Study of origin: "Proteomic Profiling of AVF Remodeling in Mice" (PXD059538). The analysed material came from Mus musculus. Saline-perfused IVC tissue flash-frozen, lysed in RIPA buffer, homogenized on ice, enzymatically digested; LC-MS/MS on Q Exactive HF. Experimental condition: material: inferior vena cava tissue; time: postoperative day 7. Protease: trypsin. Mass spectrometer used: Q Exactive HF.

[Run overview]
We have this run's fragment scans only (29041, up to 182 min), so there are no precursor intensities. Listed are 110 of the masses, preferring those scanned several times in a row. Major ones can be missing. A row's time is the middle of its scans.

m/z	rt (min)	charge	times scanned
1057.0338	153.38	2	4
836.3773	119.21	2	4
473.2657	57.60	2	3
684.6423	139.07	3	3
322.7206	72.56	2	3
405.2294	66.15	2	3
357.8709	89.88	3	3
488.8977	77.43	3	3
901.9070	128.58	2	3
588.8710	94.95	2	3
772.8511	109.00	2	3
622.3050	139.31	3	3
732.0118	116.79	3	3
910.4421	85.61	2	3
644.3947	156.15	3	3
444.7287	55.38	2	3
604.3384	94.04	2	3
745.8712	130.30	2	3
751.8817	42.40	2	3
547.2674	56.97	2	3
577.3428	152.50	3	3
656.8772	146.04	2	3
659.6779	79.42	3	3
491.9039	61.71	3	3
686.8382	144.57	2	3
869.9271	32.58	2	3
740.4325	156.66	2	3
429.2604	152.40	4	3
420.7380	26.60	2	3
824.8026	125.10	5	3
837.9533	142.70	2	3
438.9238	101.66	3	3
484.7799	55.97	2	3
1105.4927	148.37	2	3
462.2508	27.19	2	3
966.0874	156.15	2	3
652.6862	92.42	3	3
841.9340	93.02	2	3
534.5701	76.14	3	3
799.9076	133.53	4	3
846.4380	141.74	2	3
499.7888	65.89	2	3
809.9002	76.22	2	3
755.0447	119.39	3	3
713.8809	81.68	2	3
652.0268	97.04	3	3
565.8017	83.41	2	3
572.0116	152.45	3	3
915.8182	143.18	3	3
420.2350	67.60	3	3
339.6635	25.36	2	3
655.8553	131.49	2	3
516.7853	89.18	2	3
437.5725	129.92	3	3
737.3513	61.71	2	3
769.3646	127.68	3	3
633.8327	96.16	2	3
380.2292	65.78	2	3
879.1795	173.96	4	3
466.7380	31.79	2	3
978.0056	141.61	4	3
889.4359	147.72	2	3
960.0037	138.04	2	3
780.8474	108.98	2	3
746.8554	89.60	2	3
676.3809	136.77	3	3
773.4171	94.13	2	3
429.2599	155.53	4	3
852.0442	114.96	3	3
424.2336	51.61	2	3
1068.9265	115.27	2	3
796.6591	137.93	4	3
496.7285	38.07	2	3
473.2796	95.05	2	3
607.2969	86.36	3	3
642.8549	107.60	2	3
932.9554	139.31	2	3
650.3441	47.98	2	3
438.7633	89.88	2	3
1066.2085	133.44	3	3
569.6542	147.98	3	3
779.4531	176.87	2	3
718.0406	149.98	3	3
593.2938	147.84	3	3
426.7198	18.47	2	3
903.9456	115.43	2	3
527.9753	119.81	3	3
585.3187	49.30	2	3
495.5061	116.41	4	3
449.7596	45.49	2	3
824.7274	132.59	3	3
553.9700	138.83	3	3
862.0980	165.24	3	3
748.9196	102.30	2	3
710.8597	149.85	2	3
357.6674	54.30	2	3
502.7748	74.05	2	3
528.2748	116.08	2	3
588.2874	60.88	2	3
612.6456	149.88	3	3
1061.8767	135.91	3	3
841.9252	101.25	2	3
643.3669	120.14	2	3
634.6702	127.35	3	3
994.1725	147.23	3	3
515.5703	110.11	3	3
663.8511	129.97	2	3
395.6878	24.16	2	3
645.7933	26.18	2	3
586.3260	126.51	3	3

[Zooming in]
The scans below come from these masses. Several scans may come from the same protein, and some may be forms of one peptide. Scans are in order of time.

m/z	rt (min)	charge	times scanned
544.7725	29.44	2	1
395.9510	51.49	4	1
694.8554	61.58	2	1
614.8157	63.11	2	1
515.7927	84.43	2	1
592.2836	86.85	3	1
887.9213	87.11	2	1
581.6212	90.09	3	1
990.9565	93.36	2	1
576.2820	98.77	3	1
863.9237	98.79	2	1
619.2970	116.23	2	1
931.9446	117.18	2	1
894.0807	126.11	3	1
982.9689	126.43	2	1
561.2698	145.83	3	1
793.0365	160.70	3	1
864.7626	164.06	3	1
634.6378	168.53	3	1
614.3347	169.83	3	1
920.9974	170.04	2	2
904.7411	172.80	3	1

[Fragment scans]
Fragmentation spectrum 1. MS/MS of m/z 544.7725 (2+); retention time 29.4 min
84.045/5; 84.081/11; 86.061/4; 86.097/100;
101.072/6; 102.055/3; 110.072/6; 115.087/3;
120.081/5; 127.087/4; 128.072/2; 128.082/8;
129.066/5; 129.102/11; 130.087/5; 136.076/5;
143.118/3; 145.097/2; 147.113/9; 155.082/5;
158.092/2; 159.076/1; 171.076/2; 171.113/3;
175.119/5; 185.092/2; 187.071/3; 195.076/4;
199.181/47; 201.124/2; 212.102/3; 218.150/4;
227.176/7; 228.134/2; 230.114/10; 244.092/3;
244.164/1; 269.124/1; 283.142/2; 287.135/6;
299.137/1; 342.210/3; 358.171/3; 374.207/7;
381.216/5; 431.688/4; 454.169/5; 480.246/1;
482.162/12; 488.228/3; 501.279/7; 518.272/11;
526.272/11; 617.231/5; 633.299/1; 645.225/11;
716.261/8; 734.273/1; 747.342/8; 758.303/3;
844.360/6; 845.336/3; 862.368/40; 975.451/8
Assignment: LIDNDHYAK
Estimated confidence: very strong
Not ruled out: -
Protein: Spectrin alpha chain, erythrocytic 1 (Spta1, P08032)
Fragment assignments: imm(K-NH3) at 84.081 | imm(L/I) at 86.097 | imm(H) at 110.072 | y1-H2O at 129.102 | y1-NH3 at 130.087 | imm(Y) at 136.076 | y1 at 147.113 | a2 at 199.181 | y2-NH3 at 201.124 | y2 at 218.150 | b2 at 227.176 | y3 at 381.216 | y7^2+ at 431.688 | int(DNDH) at 482.162 | y8^2+ at 488.228 | y4 at 518.272 | y5 at 633.299 | y6 at 747.342 | y7-H2O at 844.360 | y7-NH3 at 845.336 | y7 at 862.368 | y8 at 975.451

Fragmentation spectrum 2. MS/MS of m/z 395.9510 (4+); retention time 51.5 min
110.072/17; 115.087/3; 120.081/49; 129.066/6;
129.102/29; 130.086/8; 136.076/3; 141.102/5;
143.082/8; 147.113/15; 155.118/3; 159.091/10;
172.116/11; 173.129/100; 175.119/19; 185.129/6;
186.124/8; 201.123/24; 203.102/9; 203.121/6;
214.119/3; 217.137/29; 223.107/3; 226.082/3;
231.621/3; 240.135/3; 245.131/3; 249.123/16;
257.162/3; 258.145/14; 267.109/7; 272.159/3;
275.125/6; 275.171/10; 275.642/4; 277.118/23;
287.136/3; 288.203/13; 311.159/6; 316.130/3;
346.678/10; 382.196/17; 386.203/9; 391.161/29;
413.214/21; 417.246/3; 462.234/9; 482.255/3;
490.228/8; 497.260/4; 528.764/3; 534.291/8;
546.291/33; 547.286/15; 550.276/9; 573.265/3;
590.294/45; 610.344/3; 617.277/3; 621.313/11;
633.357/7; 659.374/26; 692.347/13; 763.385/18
Assignment: FENVQSLAAAHHEK
Estimated confidence: very strong
Not ruled out: -
Protein: Spectrin alpha chain, erythrocytic 1 (Spta1, P08032)
Fragment assignments: imm(H) at 110.072 | int(AA-CO) at 115.087 | imm(F) at 120.081 | y1-H2O at 129.102 | y1-NH3 at 130.086 | int(AA) at 143.082 | y1 at 147.113 | int(SL-CO) at 173.129 | int(LA) at 185.129 | int(NV-CO) at 186.124 | int(SL) at 201.123 | int(NV) at 214.119 | a2 at 249.123 | y2-H2O at 258.145 | int(HE) at 267.109 | int(SLA) at 272.159 | int(HH) at 275.125 | y4^2+ at 275.642 | b2 at 277.118 | y5^2+ at 311.159 | y6^2+ at 346.678 | y7^2+ at 382.196 | b3 at 391.161 | y3 at 413.214 | a4 at 462.234 | y9^2+ at 482.255 | b4 at 490.228 | y10^2+ at 546.291 | y4 at 550.276 | y5 at 621.313 | y6 at 692.347 | y7 at 763.385

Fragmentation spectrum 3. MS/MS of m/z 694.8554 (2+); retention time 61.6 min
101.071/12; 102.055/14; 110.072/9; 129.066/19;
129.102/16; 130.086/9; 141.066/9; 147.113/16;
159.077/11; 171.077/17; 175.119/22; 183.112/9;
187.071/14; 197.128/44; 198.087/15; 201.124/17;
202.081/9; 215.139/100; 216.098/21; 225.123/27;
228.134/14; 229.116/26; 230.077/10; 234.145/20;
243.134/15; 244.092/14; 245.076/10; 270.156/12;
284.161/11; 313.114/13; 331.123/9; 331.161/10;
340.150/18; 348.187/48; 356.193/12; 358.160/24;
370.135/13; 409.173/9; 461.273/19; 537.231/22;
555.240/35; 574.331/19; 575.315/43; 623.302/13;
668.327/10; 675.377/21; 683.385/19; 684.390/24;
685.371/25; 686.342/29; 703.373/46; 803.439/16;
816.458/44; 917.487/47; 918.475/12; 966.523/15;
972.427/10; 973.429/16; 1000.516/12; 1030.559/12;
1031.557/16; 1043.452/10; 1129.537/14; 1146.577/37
Assignment: EIDNTLQNINSK
Estimated confidence: very strong
Not ruled out: -
Protein: Spectrin alpha chain, erythrocytic 1 (Spta1, P08032)
Fragment assignments: imm(Q) at 101.071 | a1 at 102.055 | y1-H2O at 129.102 | y1-NH3 at 130.086 | y1 at 147.113 | int(NT-H2O) at 198.087 | int(ID-CO) at 201.124 | int(NS) at 202.081 | a2 at 215.139 | int(NT) at 216.098 | b2-H2O at 225.123 | int(NI) at 228.134 | int(ID) at 229.116 | int(DN) at 230.077 | y2 at 234.145 | b2 at 243.134 | int(DNT-H2O) at 313.114 | int(DNT) at 331.123 | y3-NH3 at 331.161 | b3-H2O at 340.150 | y3 at 348.187 | int(LQN) at 356.193 | b3 at 358.160 | y4 at 461.273 | b5-H2O at 555.240 | y5 at 575.315 | b6-H2O at 668.327 | b6 at 686.342 | y6 at 703.373 | y7 at 816.458 | y9 at 1031.557 | y10 at 1146.577

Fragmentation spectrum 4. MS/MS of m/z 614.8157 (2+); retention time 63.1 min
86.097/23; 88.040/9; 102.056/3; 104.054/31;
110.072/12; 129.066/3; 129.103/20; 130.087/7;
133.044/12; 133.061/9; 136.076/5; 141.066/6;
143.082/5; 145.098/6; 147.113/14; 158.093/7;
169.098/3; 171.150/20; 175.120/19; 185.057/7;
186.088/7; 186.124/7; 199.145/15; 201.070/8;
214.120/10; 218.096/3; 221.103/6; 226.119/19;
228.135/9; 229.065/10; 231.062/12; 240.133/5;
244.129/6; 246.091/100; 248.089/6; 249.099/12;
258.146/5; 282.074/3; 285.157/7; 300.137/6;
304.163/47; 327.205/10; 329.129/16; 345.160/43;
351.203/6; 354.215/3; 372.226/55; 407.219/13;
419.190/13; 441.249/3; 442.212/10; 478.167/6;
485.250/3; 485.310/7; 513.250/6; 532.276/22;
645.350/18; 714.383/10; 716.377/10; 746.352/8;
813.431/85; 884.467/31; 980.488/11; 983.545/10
Assignment: MNVAPAC(cam)LPQK
Estimated confidence: strong
Not ruled out: -
Protein: Coagulation factor X (F10, O88947)
Fragment assignments: imm(L/I) at 86.097 | imm(M) at 104.054 | y1-H2O at 129.103 | y1-NH3 at 130.087 | imm(C(cam)) at 133.044 | y1 at 147.113 | int(AP) at 169.098 | int(NV-CO) at 186.124 | int(NV) at 214.120 | a2 at 218.096 | int(PQ) at 226.119 | b2-NH3 at 229.065 | int(APA) at 240.133 | b2 at 246.091 | y2-NH3 at 258.146 | int(NVA) at 285.157 | int(PAC(cam)) at 329.129 | b3 at 345.160 | y3-H2O at 354.215 | y3 at 372.226 | y7^2+ at 407.219 | int(PAC(cam)L) at 442.212 | y4 at 485.310 | b5 at 513.250 | y6 at 716.377 | y7 at 813.431 | y8 at 884.467 | y9 at 983.545

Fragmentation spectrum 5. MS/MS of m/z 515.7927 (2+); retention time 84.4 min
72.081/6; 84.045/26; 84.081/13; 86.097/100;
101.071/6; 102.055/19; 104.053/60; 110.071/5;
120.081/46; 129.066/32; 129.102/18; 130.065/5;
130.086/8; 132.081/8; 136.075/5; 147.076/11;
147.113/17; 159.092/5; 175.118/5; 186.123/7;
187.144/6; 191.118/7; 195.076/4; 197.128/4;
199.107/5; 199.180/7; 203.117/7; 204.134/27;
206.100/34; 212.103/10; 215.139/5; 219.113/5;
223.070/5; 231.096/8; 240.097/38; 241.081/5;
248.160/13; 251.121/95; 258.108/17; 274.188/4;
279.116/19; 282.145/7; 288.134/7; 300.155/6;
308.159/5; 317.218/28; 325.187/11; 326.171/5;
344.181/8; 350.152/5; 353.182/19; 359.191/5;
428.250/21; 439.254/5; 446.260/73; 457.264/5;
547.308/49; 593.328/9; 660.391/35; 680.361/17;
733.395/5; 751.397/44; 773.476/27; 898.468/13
Assignment: EQLLTELGK
Estimated confidence: very strong
Not ruled out: -
Protein: Spectrin alpha chain, erythrocytic 1 (Spta1, P08032)
Fragment assignments: imm(E-H2O) at 84.045 | imm(K-NH3) at 84.081 | imm(L/I) at 86.097 | imm(Q) at 101.071 | a1 at 102.055 | y1-H2O at 129.102 | y1-NH3 at 130.086 | y1 at 147.113 | y2-H2O at 186.123 | int(LT-CO) at 187.144 | int(LT-H2O) at 197.128 | y2 at 204.134 | int(LT) at 215.139 | int(TE) at 231.096 | b2-H2O at 240.097 | b2-NH3 at 241.081 | b2 at 258.108 | int(ELG-H2O) at 282.145 | int(ELG) at 300.155 | y3 at 317.218 | int(LTE-H2O) at 326.171 | int(LTE) at 344.181 | b3-H2O at 353.182 | y4-H2O at 428.250 | y4 at 446.260 | int(LLTE) at 457.264 | y5 at 547.308 | y6 at 660.391 | y7 at 773.476
Likely also present: MFASFPTTK, 2+, precursor 515.26. Ions: y2 at 248.160 | b2 at 279.116 | b3 at 350.152 | y5 at 593.328 | y6 at 680.361 | y7 at 751.397 | y8 at 898.468

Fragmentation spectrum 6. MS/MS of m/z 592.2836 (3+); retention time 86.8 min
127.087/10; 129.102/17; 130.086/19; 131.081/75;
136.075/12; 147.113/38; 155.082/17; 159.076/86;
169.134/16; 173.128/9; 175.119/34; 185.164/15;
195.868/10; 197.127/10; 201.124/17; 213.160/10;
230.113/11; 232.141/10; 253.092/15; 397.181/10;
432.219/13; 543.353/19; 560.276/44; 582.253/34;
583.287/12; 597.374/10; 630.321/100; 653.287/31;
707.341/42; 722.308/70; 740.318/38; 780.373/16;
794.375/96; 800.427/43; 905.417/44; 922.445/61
Assignment: HDTLDASLQSFQQER
Estimated confidence: very strong
Not ruled out: -
Protein: Spectrin alpha chain, erythrocytic 1 (Spta1, P08032)
Fragment assignments: int(AS-CO) at 131.081 | int(AS) at 159.076 | int(SL-CO) at 173.128 | y1 at 175.119 | int(SL) at 201.124 | b2 at 253.092 | y3 at 432.219 | y4 at 560.276 | b5 at 582.253 | b6 at 653.287 | y5 at 707.341 | b7-H2O at 722.308 | b7 at 740.318 | y6 at 794.375 | y7-NH3 at 905.417 | y7 at 922.445

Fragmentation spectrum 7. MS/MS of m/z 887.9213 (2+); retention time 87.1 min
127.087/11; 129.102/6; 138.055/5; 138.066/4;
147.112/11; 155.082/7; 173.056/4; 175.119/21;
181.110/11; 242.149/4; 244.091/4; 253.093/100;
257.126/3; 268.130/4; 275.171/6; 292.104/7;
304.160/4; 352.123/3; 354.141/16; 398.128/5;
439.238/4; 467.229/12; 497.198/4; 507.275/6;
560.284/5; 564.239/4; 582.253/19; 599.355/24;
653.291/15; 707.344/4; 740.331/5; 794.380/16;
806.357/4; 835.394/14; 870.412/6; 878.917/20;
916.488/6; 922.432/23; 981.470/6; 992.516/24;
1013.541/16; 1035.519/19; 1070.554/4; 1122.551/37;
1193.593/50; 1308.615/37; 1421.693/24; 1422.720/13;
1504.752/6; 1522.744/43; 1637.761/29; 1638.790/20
Same neutral mass as scan 6, at another charge and at about the same time. The peaks in common include that scan's b5, b6, b7, y1, y4, y5, y6 and y7.
Assignment: HDTLDASLQSFQQER
Estimated confidence: very strong
Not ruled out: -
Protein: Spectrin alpha chain, erythrocytic 1 (Spta1, P08032)
Fragment assignments: y1 at 175.119 | int(LQ) at 242.149 | b2 at 253.093 | int(QQ) at 257.126 | y2 at 304.160 | b3 at 354.141 | b4 at 467.229 | y4 at 560.284 | b5-H2O at 564.239 | b5 at 582.253 | b6 at 653.291 | y5 at 707.344 | b7 at 740.331 | y6 at 794.380 | b8-H2O at 835.394 | prec-H2O^2+ at 878.917 | y7 at 922.432 | b9 at 981.470 | y8 at 1035.519 | y9 at 1122.551 | y10 at 1193.593 | y11 at 1308.615 | y12 at 1421.693 | y13-H2O at 1504.752 | y13 at 1522.744 | y14 at 1637.761

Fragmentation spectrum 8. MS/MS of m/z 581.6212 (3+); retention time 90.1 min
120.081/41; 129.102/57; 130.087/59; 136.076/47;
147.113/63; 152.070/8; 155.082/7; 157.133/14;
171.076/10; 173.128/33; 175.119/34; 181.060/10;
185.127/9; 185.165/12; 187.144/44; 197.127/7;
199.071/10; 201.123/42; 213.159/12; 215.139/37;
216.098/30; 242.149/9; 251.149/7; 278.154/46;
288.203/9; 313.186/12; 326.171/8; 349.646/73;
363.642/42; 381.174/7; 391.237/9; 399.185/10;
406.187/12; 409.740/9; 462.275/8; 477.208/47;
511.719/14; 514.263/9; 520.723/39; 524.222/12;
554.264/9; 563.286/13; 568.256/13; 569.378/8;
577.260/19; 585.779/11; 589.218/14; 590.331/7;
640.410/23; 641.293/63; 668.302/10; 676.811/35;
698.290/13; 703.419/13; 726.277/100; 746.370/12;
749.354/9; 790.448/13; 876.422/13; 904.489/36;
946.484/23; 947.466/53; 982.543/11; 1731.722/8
Assignment: SDDRDHLNSLQALMK
Estimated confidence: very strong
Not ruled out: -
Protein: Spectrin alpha chain, erythrocytic 1 (Spta1, P08032)
Fragment assignments: y1-H2O at 129.102 | y1-NH3 at 130.087 | y1 at 147.113 | int(AL-CO) at 157.133 | int(SL-CO) at 173.128 | int(AL) at 185.127 | int(SL) at 201.123 | int(LQ) at 242.149 | int(HL) at 251.149 | y2 at 278.154 | int(LQA) at 313.186 | b6^2+ at 363.642 | y3 at 391.237 | y4 at 462.275 | b8^2+ at 477.208 | b9-H2O^2+ at 511.719 | b9^2+ at 520.723 | int(DRDH) at 524.222 | b10-H2O^2+ at 568.256 | b10^2+ at 577.260 | b5 at 589.218 | y5 at 590.331 | b11^2+ at 641.293 | b12-NH3^2+ at 668.302 | b12^2+ at 676.811 | y6 at 703.419 | b6 at 726.277 | y7 at 790.448 | y8 at 904.489

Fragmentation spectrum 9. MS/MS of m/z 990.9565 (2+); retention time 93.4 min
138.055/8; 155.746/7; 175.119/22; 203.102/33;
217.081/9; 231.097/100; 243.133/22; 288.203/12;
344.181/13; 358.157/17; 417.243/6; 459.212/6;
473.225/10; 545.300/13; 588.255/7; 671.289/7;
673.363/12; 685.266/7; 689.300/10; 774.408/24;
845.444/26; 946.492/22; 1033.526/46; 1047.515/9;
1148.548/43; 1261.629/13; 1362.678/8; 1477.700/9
Assignment: C(cam)DQVESWMVARENSLR with an M+1 precursor
Estimated confidence: strong
Not ruled out: -
Protein: Spectrin alpha chain, erythrocytic 1 (Spta1, P08032)
Fragment assignments: y1 at 175.119 | y2 at 288.203 | y6 at 774.408 | y7 at 845.444 | y10 at 1261.629 | y12 at 1477.700

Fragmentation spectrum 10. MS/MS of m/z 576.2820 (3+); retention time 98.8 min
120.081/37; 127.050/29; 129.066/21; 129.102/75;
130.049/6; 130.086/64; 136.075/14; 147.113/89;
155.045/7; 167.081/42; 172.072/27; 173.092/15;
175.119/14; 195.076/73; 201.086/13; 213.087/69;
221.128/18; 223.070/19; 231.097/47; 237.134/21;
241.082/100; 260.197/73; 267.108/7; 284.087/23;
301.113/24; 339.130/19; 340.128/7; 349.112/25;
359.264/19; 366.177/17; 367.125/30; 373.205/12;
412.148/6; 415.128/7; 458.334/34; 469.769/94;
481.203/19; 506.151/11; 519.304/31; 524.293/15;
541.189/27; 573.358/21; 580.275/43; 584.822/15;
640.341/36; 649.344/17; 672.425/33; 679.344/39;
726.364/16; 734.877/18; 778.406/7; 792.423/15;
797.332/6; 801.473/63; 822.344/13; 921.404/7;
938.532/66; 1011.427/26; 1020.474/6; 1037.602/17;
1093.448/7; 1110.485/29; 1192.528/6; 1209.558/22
Assignment: EEGNEMVHEVDVVIK
Estimated confidence: very strong
Not ruled out: -
Protein: Coagulation factor X (F10, O88947)
Fragment assignments: y1-H2O at 129.102 | y1-NH3 at 130.086 | y1 at 147.113 | int(GN) at 172.072 | a2 at 231.097 | int(VH) at 237.134 | b2-H2O at 241.082 | y2 at 260.197 | int(HE) at 267.108 | int(EGN) at 301.113 | y3 at 359.264 | int(VHE) at 366.177 | b4-H2O at 412.148 | y4 at 458.334 | y8^2+ at 469.769 | int(HEVD) at 481.203 | y9^2+ at 519.304 | b5-H2O at 541.189 | y5 at 573.358 | y10^2+ at 584.822 | y11-H2O^2+ at 640.341 | y11^2+ at 649.344 | y6 at 672.425 | y13-NH3^2+ at 726.364 | y13^2+ at 734.877 | y7 at 801.473 | y8 at 938.532 | y9 at 1037.602

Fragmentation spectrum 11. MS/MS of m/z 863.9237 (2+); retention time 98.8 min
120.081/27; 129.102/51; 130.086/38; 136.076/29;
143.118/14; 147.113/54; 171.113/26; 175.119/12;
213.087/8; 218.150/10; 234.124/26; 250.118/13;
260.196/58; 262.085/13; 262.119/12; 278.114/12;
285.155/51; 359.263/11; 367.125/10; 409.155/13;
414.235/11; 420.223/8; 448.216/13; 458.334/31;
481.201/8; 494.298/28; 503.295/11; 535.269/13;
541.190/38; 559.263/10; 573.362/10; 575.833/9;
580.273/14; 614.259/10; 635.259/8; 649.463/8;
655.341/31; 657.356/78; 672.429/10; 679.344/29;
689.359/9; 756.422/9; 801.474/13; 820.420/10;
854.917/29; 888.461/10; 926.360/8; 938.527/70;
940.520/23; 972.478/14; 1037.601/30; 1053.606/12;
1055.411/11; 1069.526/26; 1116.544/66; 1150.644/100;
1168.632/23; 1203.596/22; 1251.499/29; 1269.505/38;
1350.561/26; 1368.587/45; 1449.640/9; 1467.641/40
The same neutral mass as scan 10, at another charge and at about the same time. The peaks in common include scan 10's y2, y3, y4, y5, y6, y7, y8 and y9.
Assignment: EEGNEMVHEVDVVIK
Estimated confidence: very strong
Not ruled out: -
Protein: Coagulation factor X (F10, O88947)
Fragment assignments: y1-H2O at 129.102 | y1-NH3 at 130.086 | y1 at 147.113 | y2 at 260.196 | y3 at 359.263 | y4 at 458.334 | int(HEVD) at 481.201 | b5-H2O at 541.190 | y5 at 573.362 | b11^2+ at 635.259 | y6 at 672.429 | y7 at 801.474 | prec-H2O^2+ at 854.917 | b8 at 926.360 | y8 at 938.527 | y9 at 1037.601 | b9 at 1055.411 | y10-H2O at 1150.644 | y10 at 1168.632 | b11-H2O at 1251.499 | b11 at 1269.505 | b12-H2O at 1350.561 | b12 at 1368.587 | b13-H2O at 1449.640 | b13 at 1467.641

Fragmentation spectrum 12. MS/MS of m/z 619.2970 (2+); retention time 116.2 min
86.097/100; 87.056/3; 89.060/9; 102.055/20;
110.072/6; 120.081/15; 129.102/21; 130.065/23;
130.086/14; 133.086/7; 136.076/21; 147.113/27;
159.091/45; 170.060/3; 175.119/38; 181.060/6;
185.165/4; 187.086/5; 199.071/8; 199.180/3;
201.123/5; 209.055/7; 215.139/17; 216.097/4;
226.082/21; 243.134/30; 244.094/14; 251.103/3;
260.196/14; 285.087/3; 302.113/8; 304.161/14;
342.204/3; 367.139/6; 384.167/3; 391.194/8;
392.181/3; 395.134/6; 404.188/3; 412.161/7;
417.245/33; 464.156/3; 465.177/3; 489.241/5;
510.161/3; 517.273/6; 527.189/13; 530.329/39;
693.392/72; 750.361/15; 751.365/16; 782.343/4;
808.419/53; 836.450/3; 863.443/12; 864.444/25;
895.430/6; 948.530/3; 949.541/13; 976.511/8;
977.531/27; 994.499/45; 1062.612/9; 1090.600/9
Assignment: ENWDYLLER
Estimated confidence: very strong
Not ruled out: -
Protein: Spectrin alpha chain, erythrocytic 1 (Spta1, P08032)
Fragment assignments: imm(L/I) at 86.097 | imm(N) at 87.056 | a1 at 102.055 | imm(Y) at 136.076 | imm(W) at 159.091 | y1 at 175.119 | int(LE-CO) at 215.139 | a2 at 216.097 | b2-H2O at 226.082 | int(LE) at 243.134 | b2 at 244.094 | int(WD) at 302.113 | y2 at 304.161 | int(DYL) at 392.181 | b3-H2O at 412.161 | y3 at 417.245 | int(WDY) at 465.177 | y7-NH3^2+ at 489.241 | b4-H2O at 527.189 | y4 at 530.329 | y5 at 693.392 | y6 at 808.419 | y7 at 994.499

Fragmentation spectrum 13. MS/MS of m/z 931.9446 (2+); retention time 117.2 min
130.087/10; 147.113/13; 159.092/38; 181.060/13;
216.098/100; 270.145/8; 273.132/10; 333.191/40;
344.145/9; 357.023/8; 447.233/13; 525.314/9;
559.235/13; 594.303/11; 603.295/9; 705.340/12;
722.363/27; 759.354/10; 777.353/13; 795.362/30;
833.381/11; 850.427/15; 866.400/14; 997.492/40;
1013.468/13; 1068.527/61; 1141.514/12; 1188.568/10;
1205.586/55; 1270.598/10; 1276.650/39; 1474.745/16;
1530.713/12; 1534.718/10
Assignment: SQLDDVHAFQQFNWK
Estimated confidence: very strong
Not ruled out: -
Protein: Spectrin alpha chain, erythrocytic 1 (Spta1, P08032)
Fragment assignments: y1-NH3 at 130.087 | y1 at 147.113 | imm(W) at 159.092 | b2 at 216.098 | y2 at 333.191 | int(LDD) at 344.145 | y3 at 447.233 | b5 at 559.235 | y4 at 594.303 | y9^2+ at 603.295 | y5-NH3 at 705.340 | y5 at 722.363 | b7-H2O at 777.353 | b7 at 795.362 | y6 at 850.427 | b8 at 866.400 | y7 at 997.492 | b9 at 1013.468 | y8 at 1068.527 | b10 at 1141.514 | y9-NH3 at 1188.568 | y9 at 1205.586 | y12 at 1534.718

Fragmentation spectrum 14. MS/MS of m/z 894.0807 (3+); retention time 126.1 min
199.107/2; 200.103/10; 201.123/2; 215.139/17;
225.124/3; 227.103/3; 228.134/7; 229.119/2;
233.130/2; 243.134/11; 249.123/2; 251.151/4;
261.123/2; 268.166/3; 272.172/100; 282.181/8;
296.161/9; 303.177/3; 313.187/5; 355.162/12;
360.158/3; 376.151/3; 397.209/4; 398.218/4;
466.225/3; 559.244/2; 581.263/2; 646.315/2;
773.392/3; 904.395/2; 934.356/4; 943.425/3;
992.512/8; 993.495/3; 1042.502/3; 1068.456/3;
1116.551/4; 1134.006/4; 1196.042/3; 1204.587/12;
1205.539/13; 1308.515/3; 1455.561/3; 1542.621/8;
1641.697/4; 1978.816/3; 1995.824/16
Assignment: QALTPEQVSFC(cam)TIHMQQYMDPR
Estimated confidence: strong
Not ruled out: -
Protein: Spectrin alpha chain, erythrocytic 1 (Spta1, P08032)
Fragment assignments: int(TP) at 199.107 | b2 at 200.103 | int(LT) at 215.139 | int(PE) at 227.103 | int(QV) at 228.134 | int(IH) at 251.151 | y2 at 272.172 | b3-NH3 at 296.161 | b3 at 313.187 | int(PEQ) at 355.162 | b4-NH3 at 397.209 | y8 at 1068.456 | y18^2+ at 1134.006 | b20-H2O^2+ at 1196.042

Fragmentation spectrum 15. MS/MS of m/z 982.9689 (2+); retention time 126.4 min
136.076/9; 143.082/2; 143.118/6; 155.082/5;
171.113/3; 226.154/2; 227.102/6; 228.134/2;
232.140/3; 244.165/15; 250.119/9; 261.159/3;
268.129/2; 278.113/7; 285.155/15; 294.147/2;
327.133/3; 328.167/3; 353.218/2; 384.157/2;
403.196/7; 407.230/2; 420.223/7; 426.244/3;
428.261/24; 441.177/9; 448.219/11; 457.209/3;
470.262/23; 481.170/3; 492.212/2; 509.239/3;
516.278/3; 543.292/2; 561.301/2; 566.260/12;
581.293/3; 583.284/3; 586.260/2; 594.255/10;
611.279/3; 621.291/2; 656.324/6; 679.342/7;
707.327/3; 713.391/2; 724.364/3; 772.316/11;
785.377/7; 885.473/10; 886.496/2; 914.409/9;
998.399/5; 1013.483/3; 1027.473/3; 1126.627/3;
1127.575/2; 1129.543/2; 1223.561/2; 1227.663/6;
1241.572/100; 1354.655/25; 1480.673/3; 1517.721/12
Assignment: GLNYYLPMVEEGEPEPK
Estimated confidence: very strong
Not ruled out: -
Protein: Spectrin alpha chain, erythrocytic 1 (Spta1, P08032)
Fragment assignments: imm(Y) at 136.076 | a2 at 143.118 | b2 at 171.113 | y2-H2O at 226.154 | int(EP) at 227.102 | int(LN) at 228.134 | y2 at 244.165 | int(NY-CO) at 250.119 | b3-NH3 at 268.129 | int(NY) at 278.113 | b3 at 285.155 | int(YY) at 327.133 | int(PMV) at 328.167 | a4 at 420.223 | int(NYY) at 441.177 | b4 at 448.219 | int(PMVE) at 457.209 | y4 at 470.262 | y5-H2O at 581.293 | a5 at 583.284 | b5-NH3 at 594.255 | b5 at 611.279 | y11^2+ at 621.291 | y6 at 656.324 | b6 at 724.364 | y8 at 914.409 | y9 at 1013.483 | y11-H2O at 1223.561 | y11 at 1241.572 | y12 at 1354.655 | y13 at 1517.721

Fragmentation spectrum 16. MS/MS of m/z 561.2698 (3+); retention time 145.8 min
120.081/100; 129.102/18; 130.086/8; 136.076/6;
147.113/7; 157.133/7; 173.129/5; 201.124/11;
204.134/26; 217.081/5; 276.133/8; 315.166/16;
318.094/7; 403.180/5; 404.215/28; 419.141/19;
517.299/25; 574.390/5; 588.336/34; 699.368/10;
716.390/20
Assignment: TSDDIESAFQALAEGK
Estimated confidence: strong
Not ruled out: -
Protein: Spectrin alpha chain, erythrocytic 1 (Spta1, P08032)
Fragment assignments: imm(F) at 120.081 | y1-H2O at 129.102 | y1-NH3 at 130.086 | y1 at 147.113 | y2 at 204.134 | int(ES) at 217.081 | int(FQ) at 276.133 | y3-H2O at 315.166 | int(SDD) at 318.094 | y4 at 404.215 | b4 at 419.141 | y5 at 517.299 | y6 at 588.336 | y7-NH3 at 699.368 | y7 at 716.390

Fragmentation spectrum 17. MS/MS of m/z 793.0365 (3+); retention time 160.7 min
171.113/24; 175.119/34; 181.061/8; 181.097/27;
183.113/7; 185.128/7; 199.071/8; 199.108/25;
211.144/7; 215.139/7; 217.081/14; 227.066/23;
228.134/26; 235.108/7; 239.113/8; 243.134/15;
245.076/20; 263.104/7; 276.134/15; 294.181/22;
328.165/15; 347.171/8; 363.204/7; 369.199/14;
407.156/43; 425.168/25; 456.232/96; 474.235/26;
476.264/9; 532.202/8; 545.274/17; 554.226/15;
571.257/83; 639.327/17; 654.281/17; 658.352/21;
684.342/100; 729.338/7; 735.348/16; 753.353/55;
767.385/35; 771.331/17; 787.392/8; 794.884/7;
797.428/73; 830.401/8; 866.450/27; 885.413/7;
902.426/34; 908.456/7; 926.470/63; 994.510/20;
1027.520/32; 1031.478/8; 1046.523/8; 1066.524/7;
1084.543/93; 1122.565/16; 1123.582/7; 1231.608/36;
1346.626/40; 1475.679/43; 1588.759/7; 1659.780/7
Assignment: EDPTFQALEDFGTELIDSGHR
Estimated confidence: very strong
Not ruled out: -
Protein: Spectrin alpha chain, erythrocytic 1 (Spta1, P08032)
Fragment assignments: int(PT-CO) at 171.113 | y1 at 175.119 | int(PT-H2O) at 181.097 | int(AL) at 185.128 | int(PT) at 199.108 | int(LE-CO) at 215.139 | a2 at 217.081 | b2-H2O at 227.066 | int(DF-CO) at 235.108 | int(LE) at 243.134 | b2 at 245.076 | int(DF) at 263.104 | int(FQ) at 276.134 | int(FQA) at 347.171 | y3 at 369.199 | b4-H2O at 425.168 | y4 at 456.232 | int(PTFQ) at 474.235 | int(PTFQA) at 545.274 | y5-NH3 at 554.226 | y5 at 571.257 | int(PTFQAL) at 658.352 | y6 at 684.342 | y13-H2O^2+ at 729.338 | b7-H2O at 771.331 | y14^2+ at 794.884 | y7 at 797.428 | y15^2+ at 830.401 | b8 at 902.426 | y8-H2O at 908.456 | y8 at 926.470 | y9 at 1027.520 | b9 at 1031.478 | y10-H2O at 1066.524 | y10 at 1084.543 | y11 at 1231.608 | y12 at 1346.626 | y13 at 1475.679 | y14 at 1588.759

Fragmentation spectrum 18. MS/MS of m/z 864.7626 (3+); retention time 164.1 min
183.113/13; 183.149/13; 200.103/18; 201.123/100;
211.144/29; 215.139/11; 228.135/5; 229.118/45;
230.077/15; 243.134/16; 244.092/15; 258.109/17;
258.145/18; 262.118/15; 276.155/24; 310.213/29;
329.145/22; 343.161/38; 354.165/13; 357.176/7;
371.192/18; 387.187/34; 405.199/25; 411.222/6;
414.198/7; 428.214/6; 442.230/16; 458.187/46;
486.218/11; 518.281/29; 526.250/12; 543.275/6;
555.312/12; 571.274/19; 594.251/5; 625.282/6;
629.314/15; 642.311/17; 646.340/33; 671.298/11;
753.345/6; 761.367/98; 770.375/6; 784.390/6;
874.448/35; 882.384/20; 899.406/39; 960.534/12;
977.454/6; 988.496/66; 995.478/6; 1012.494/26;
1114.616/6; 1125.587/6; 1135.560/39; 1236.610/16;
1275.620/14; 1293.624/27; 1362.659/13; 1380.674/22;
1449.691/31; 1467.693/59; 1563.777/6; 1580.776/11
Assignment: DLNDLAQELISSGTFNIDQIEEK
Estimated confidence: very strong
Not ruled out: -
Protein: Spectrin alpha chain, erythrocytic 1 (Spta1, P08032)
Fragment assignments: int(AQ) at 200.103 | a2 at 201.123 | int(EL-CO) at 215.139 | int(LN) at 228.135 | b2 at 229.118 | int(ND) at 230.077 | int(EL) at 243.134 | int(DQ) at 244.092 | int(QE) at 258.109 | y2-H2O at 258.145 | int(FN) at 262.118 | y2 at 276.155 | int(AQE) at 329.145 | b3 at 343.161 | int(IDQ) at 357.176 | int(QEL) at 371.192 | y3-H2O at 387.187 | y3 at 405.199 | int(NDLA) at 414.198 | int(DLAQ) at 428.214 | int(LAQE) at 442.230 | b4 at 458.187 | int(DQIE) at 486.218 | y4 at 518.281 | a5 at 543.275 | b5 at 571.274 | b6-NH3 at 625.282 | y5-NH3 at 629.314 | b6 at 642.311 | y5 at 646.340 | b7-NH3 at 753.345 | y6 at 761.367 | b7 at 770.375 | y7 at 874.448 | b8-NH3 at 882.384 | b8 at 899.406 | y8 at 988.496 | b9-NH3 at 995.478 | b9 at 1012.494 | b10 at 1125.587 | y9 at 1135.560 | y10 at 1236.610 | y11-H2O at 1275.620 | y11 at 1293.624 | y12-H2O at 1362.659 | y12 at 1380.674 | y13-H2O at 1449.691 | y13 at 1467.693 | y14 at 1580.776

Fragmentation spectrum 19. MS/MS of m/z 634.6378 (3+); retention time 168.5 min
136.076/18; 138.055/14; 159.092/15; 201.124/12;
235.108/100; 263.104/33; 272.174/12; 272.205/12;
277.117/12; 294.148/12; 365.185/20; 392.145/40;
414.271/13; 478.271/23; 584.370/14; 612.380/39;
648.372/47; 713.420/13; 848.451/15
Assignment: DFEFWLSEAEGLLAM(ox)K
Estimated confidence: strong
Not ruled out: -
Protein: Spectrin alpha chain, erythrocytic 1 (Spta1, P08032)
Fragment assignments: imm(W) at 159.092 | int(LS) at 201.124 | a2 at 235.108 | b2 at 263.104 | y2-NH3 at 277.117 | y2 at 294.148 | y3 at 365.185 | b3 at 392.145 | y4-CH4SO at 414.271 | y4 at 478.271 | y6 at 648.372 | y7-CH4SO at 713.420 | y8 at 848.451

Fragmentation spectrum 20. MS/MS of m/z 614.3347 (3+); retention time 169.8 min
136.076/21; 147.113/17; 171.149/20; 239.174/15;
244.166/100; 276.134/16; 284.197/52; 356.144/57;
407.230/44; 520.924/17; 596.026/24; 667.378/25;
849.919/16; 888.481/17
Assignment: LGLIPEEFFQFLYPK
Estimated confidence: strong
Not ruled out: -
Protein: ATP synthase peripheral stalk subunit b, mitochondrial (Atp5pb, Q9CQQ7)
Fragment assignments: imm(Y) at 136.076 | y1 at 147.113 | y2 at 244.166 | int(FQ) at 276.134 | b3 at 284.197 | int(PEE) at 356.144 | y3 at 407.230 | y5 at 667.378

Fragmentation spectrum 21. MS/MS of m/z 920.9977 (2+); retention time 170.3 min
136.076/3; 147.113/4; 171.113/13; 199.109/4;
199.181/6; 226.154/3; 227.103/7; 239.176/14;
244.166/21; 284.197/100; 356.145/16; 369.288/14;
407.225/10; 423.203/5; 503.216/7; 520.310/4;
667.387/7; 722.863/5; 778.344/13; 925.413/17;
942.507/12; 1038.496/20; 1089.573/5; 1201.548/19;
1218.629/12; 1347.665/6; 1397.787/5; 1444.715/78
Same neutral mass as scan 20, in a different charge state and at about the same time. Recurring here: that scan's b3, y1, y2, y3 and y5.
Assignment: LGLIPEEFFQFLYPK
Estimated confidence: very strong
Not ruled out: -
Protein: ATP synthase peripheral stalk subunit b, mitochondrial (Atp5pb, Q9CQQ7)
Fragment assignments: imm(Y) at 136.076 | y1 at 147.113 | b2 at 171.113 | int(PE-CO) at 199.109 | y2-H2O at 226.154 | int(PE) at 227.103 | y2 at 244.166 | b3 at 284.197 | int(PEE) at 356.145 | y3 at 407.225 | int(FFQ) at 423.203 | int(PEEF) at 503.216 | y4 at 520.310 | y5 at 667.387 | y11^2+ at 722.863 | int(PEEFFQ) at 778.344 | y7 at 942.507 | y8 at 1089.573 | y9 at 1218.629 | y10 at 1347.665 | y11 at 1444.715

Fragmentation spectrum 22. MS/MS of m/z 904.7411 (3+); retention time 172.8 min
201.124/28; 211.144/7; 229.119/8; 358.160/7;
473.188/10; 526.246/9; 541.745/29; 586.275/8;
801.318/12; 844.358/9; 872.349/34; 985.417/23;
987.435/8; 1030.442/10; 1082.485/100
Assignment: DLEDLEEWINEMLPIAC(cam)DESYK
Estimated confidence: very strong
Not ruled out: -
Protein: Spectrin alpha chain, erythrocytic 1 (Spta1, P08032)
Fragment assignments: a2 at 201.124 | int(LP) at 211.144 | b2 at 229.119 | b3 at 358.160 | b4 at 473.188 | y4 at 526.246 | y9^2+ at 541.745 | b5 at 586.275 | y6 at 801.318 | b7 at 844.358 | y7 at 872.349 | y8 at 985.417 | b8 at 1030.442 | y9 at 1082.485

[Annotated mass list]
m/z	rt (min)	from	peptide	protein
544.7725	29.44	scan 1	LIDNDHYAK	Spta1
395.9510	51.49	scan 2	FENVQSLAAAHHEK	Spta1
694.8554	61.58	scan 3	EIDNTLQNINSK	Spta1
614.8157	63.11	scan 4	MNVAPAC(cam)LPQK	F10
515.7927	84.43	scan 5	EQLLTELGK	Spta1
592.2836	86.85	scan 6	HDTLDASLQSFQQER	Spta1
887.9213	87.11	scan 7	HDTLDASLQSFQQER	Spta1
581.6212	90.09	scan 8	SDDRDHLNSLQALMK	Spta1
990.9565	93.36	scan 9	C(cam)DQVESWMVARENSLR with an M+1 precursor	Spta1
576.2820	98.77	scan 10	EEGNEMVHEVDVVIK	F10
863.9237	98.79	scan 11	EEGNEMVHEVDVVIK	F10
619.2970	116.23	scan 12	ENWDYLLER	Spta1
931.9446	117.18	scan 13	SQLDDVHAFQQFNWK	Spta1
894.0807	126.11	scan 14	QALTPEQVSFC(cam)TIHMQQYMDPR	Spta1
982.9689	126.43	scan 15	GLNYYLPMVEEGEPEPK	Spta1
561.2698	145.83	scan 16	TSDDIESAFQALAEGK	Spta1
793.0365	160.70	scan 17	EDPTFQALEDFGTELIDSGHR	Spta1
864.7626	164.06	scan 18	DLNDLAQELISSGTFNIDQIEEK	Spta1
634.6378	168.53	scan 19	DFEFWLSEAEGLLAM(ox)K	Spta1
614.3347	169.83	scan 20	LGLIPEEFFQFLYPK	Atp5pb
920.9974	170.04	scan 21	LGLIPEEFFQFLYPK	Atp5pb
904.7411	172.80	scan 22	DLEDLEEWINEMLPIAC(cam)DESYK	Spta1

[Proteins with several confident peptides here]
- Scans 1, 2, 3, 5, 6, 7, 8, 9, 12, 13, 14, 15, 16, 17, 18, 19 and 22: 16 peptides of Spectrin alpha chain, erythrocytic 1 (Spta1, P08032). These scans cover residues 1339-1359, 1363-1374, 1402-1432, 1458-1466, 1485-1493, 1506-1527, 1585-1593, 1616-1631, 1663-1685, 1693-1706, 1918-1932, 1966-1980, 2298-2314, 2349-2364 and 2374-2395 of its 2415 residues.
- Scans 4, 10 and 11: 2 peptides of Coagulation factor X (F10, O88947). These scans cover residues 293-307 and 333-343 of its 481 residues.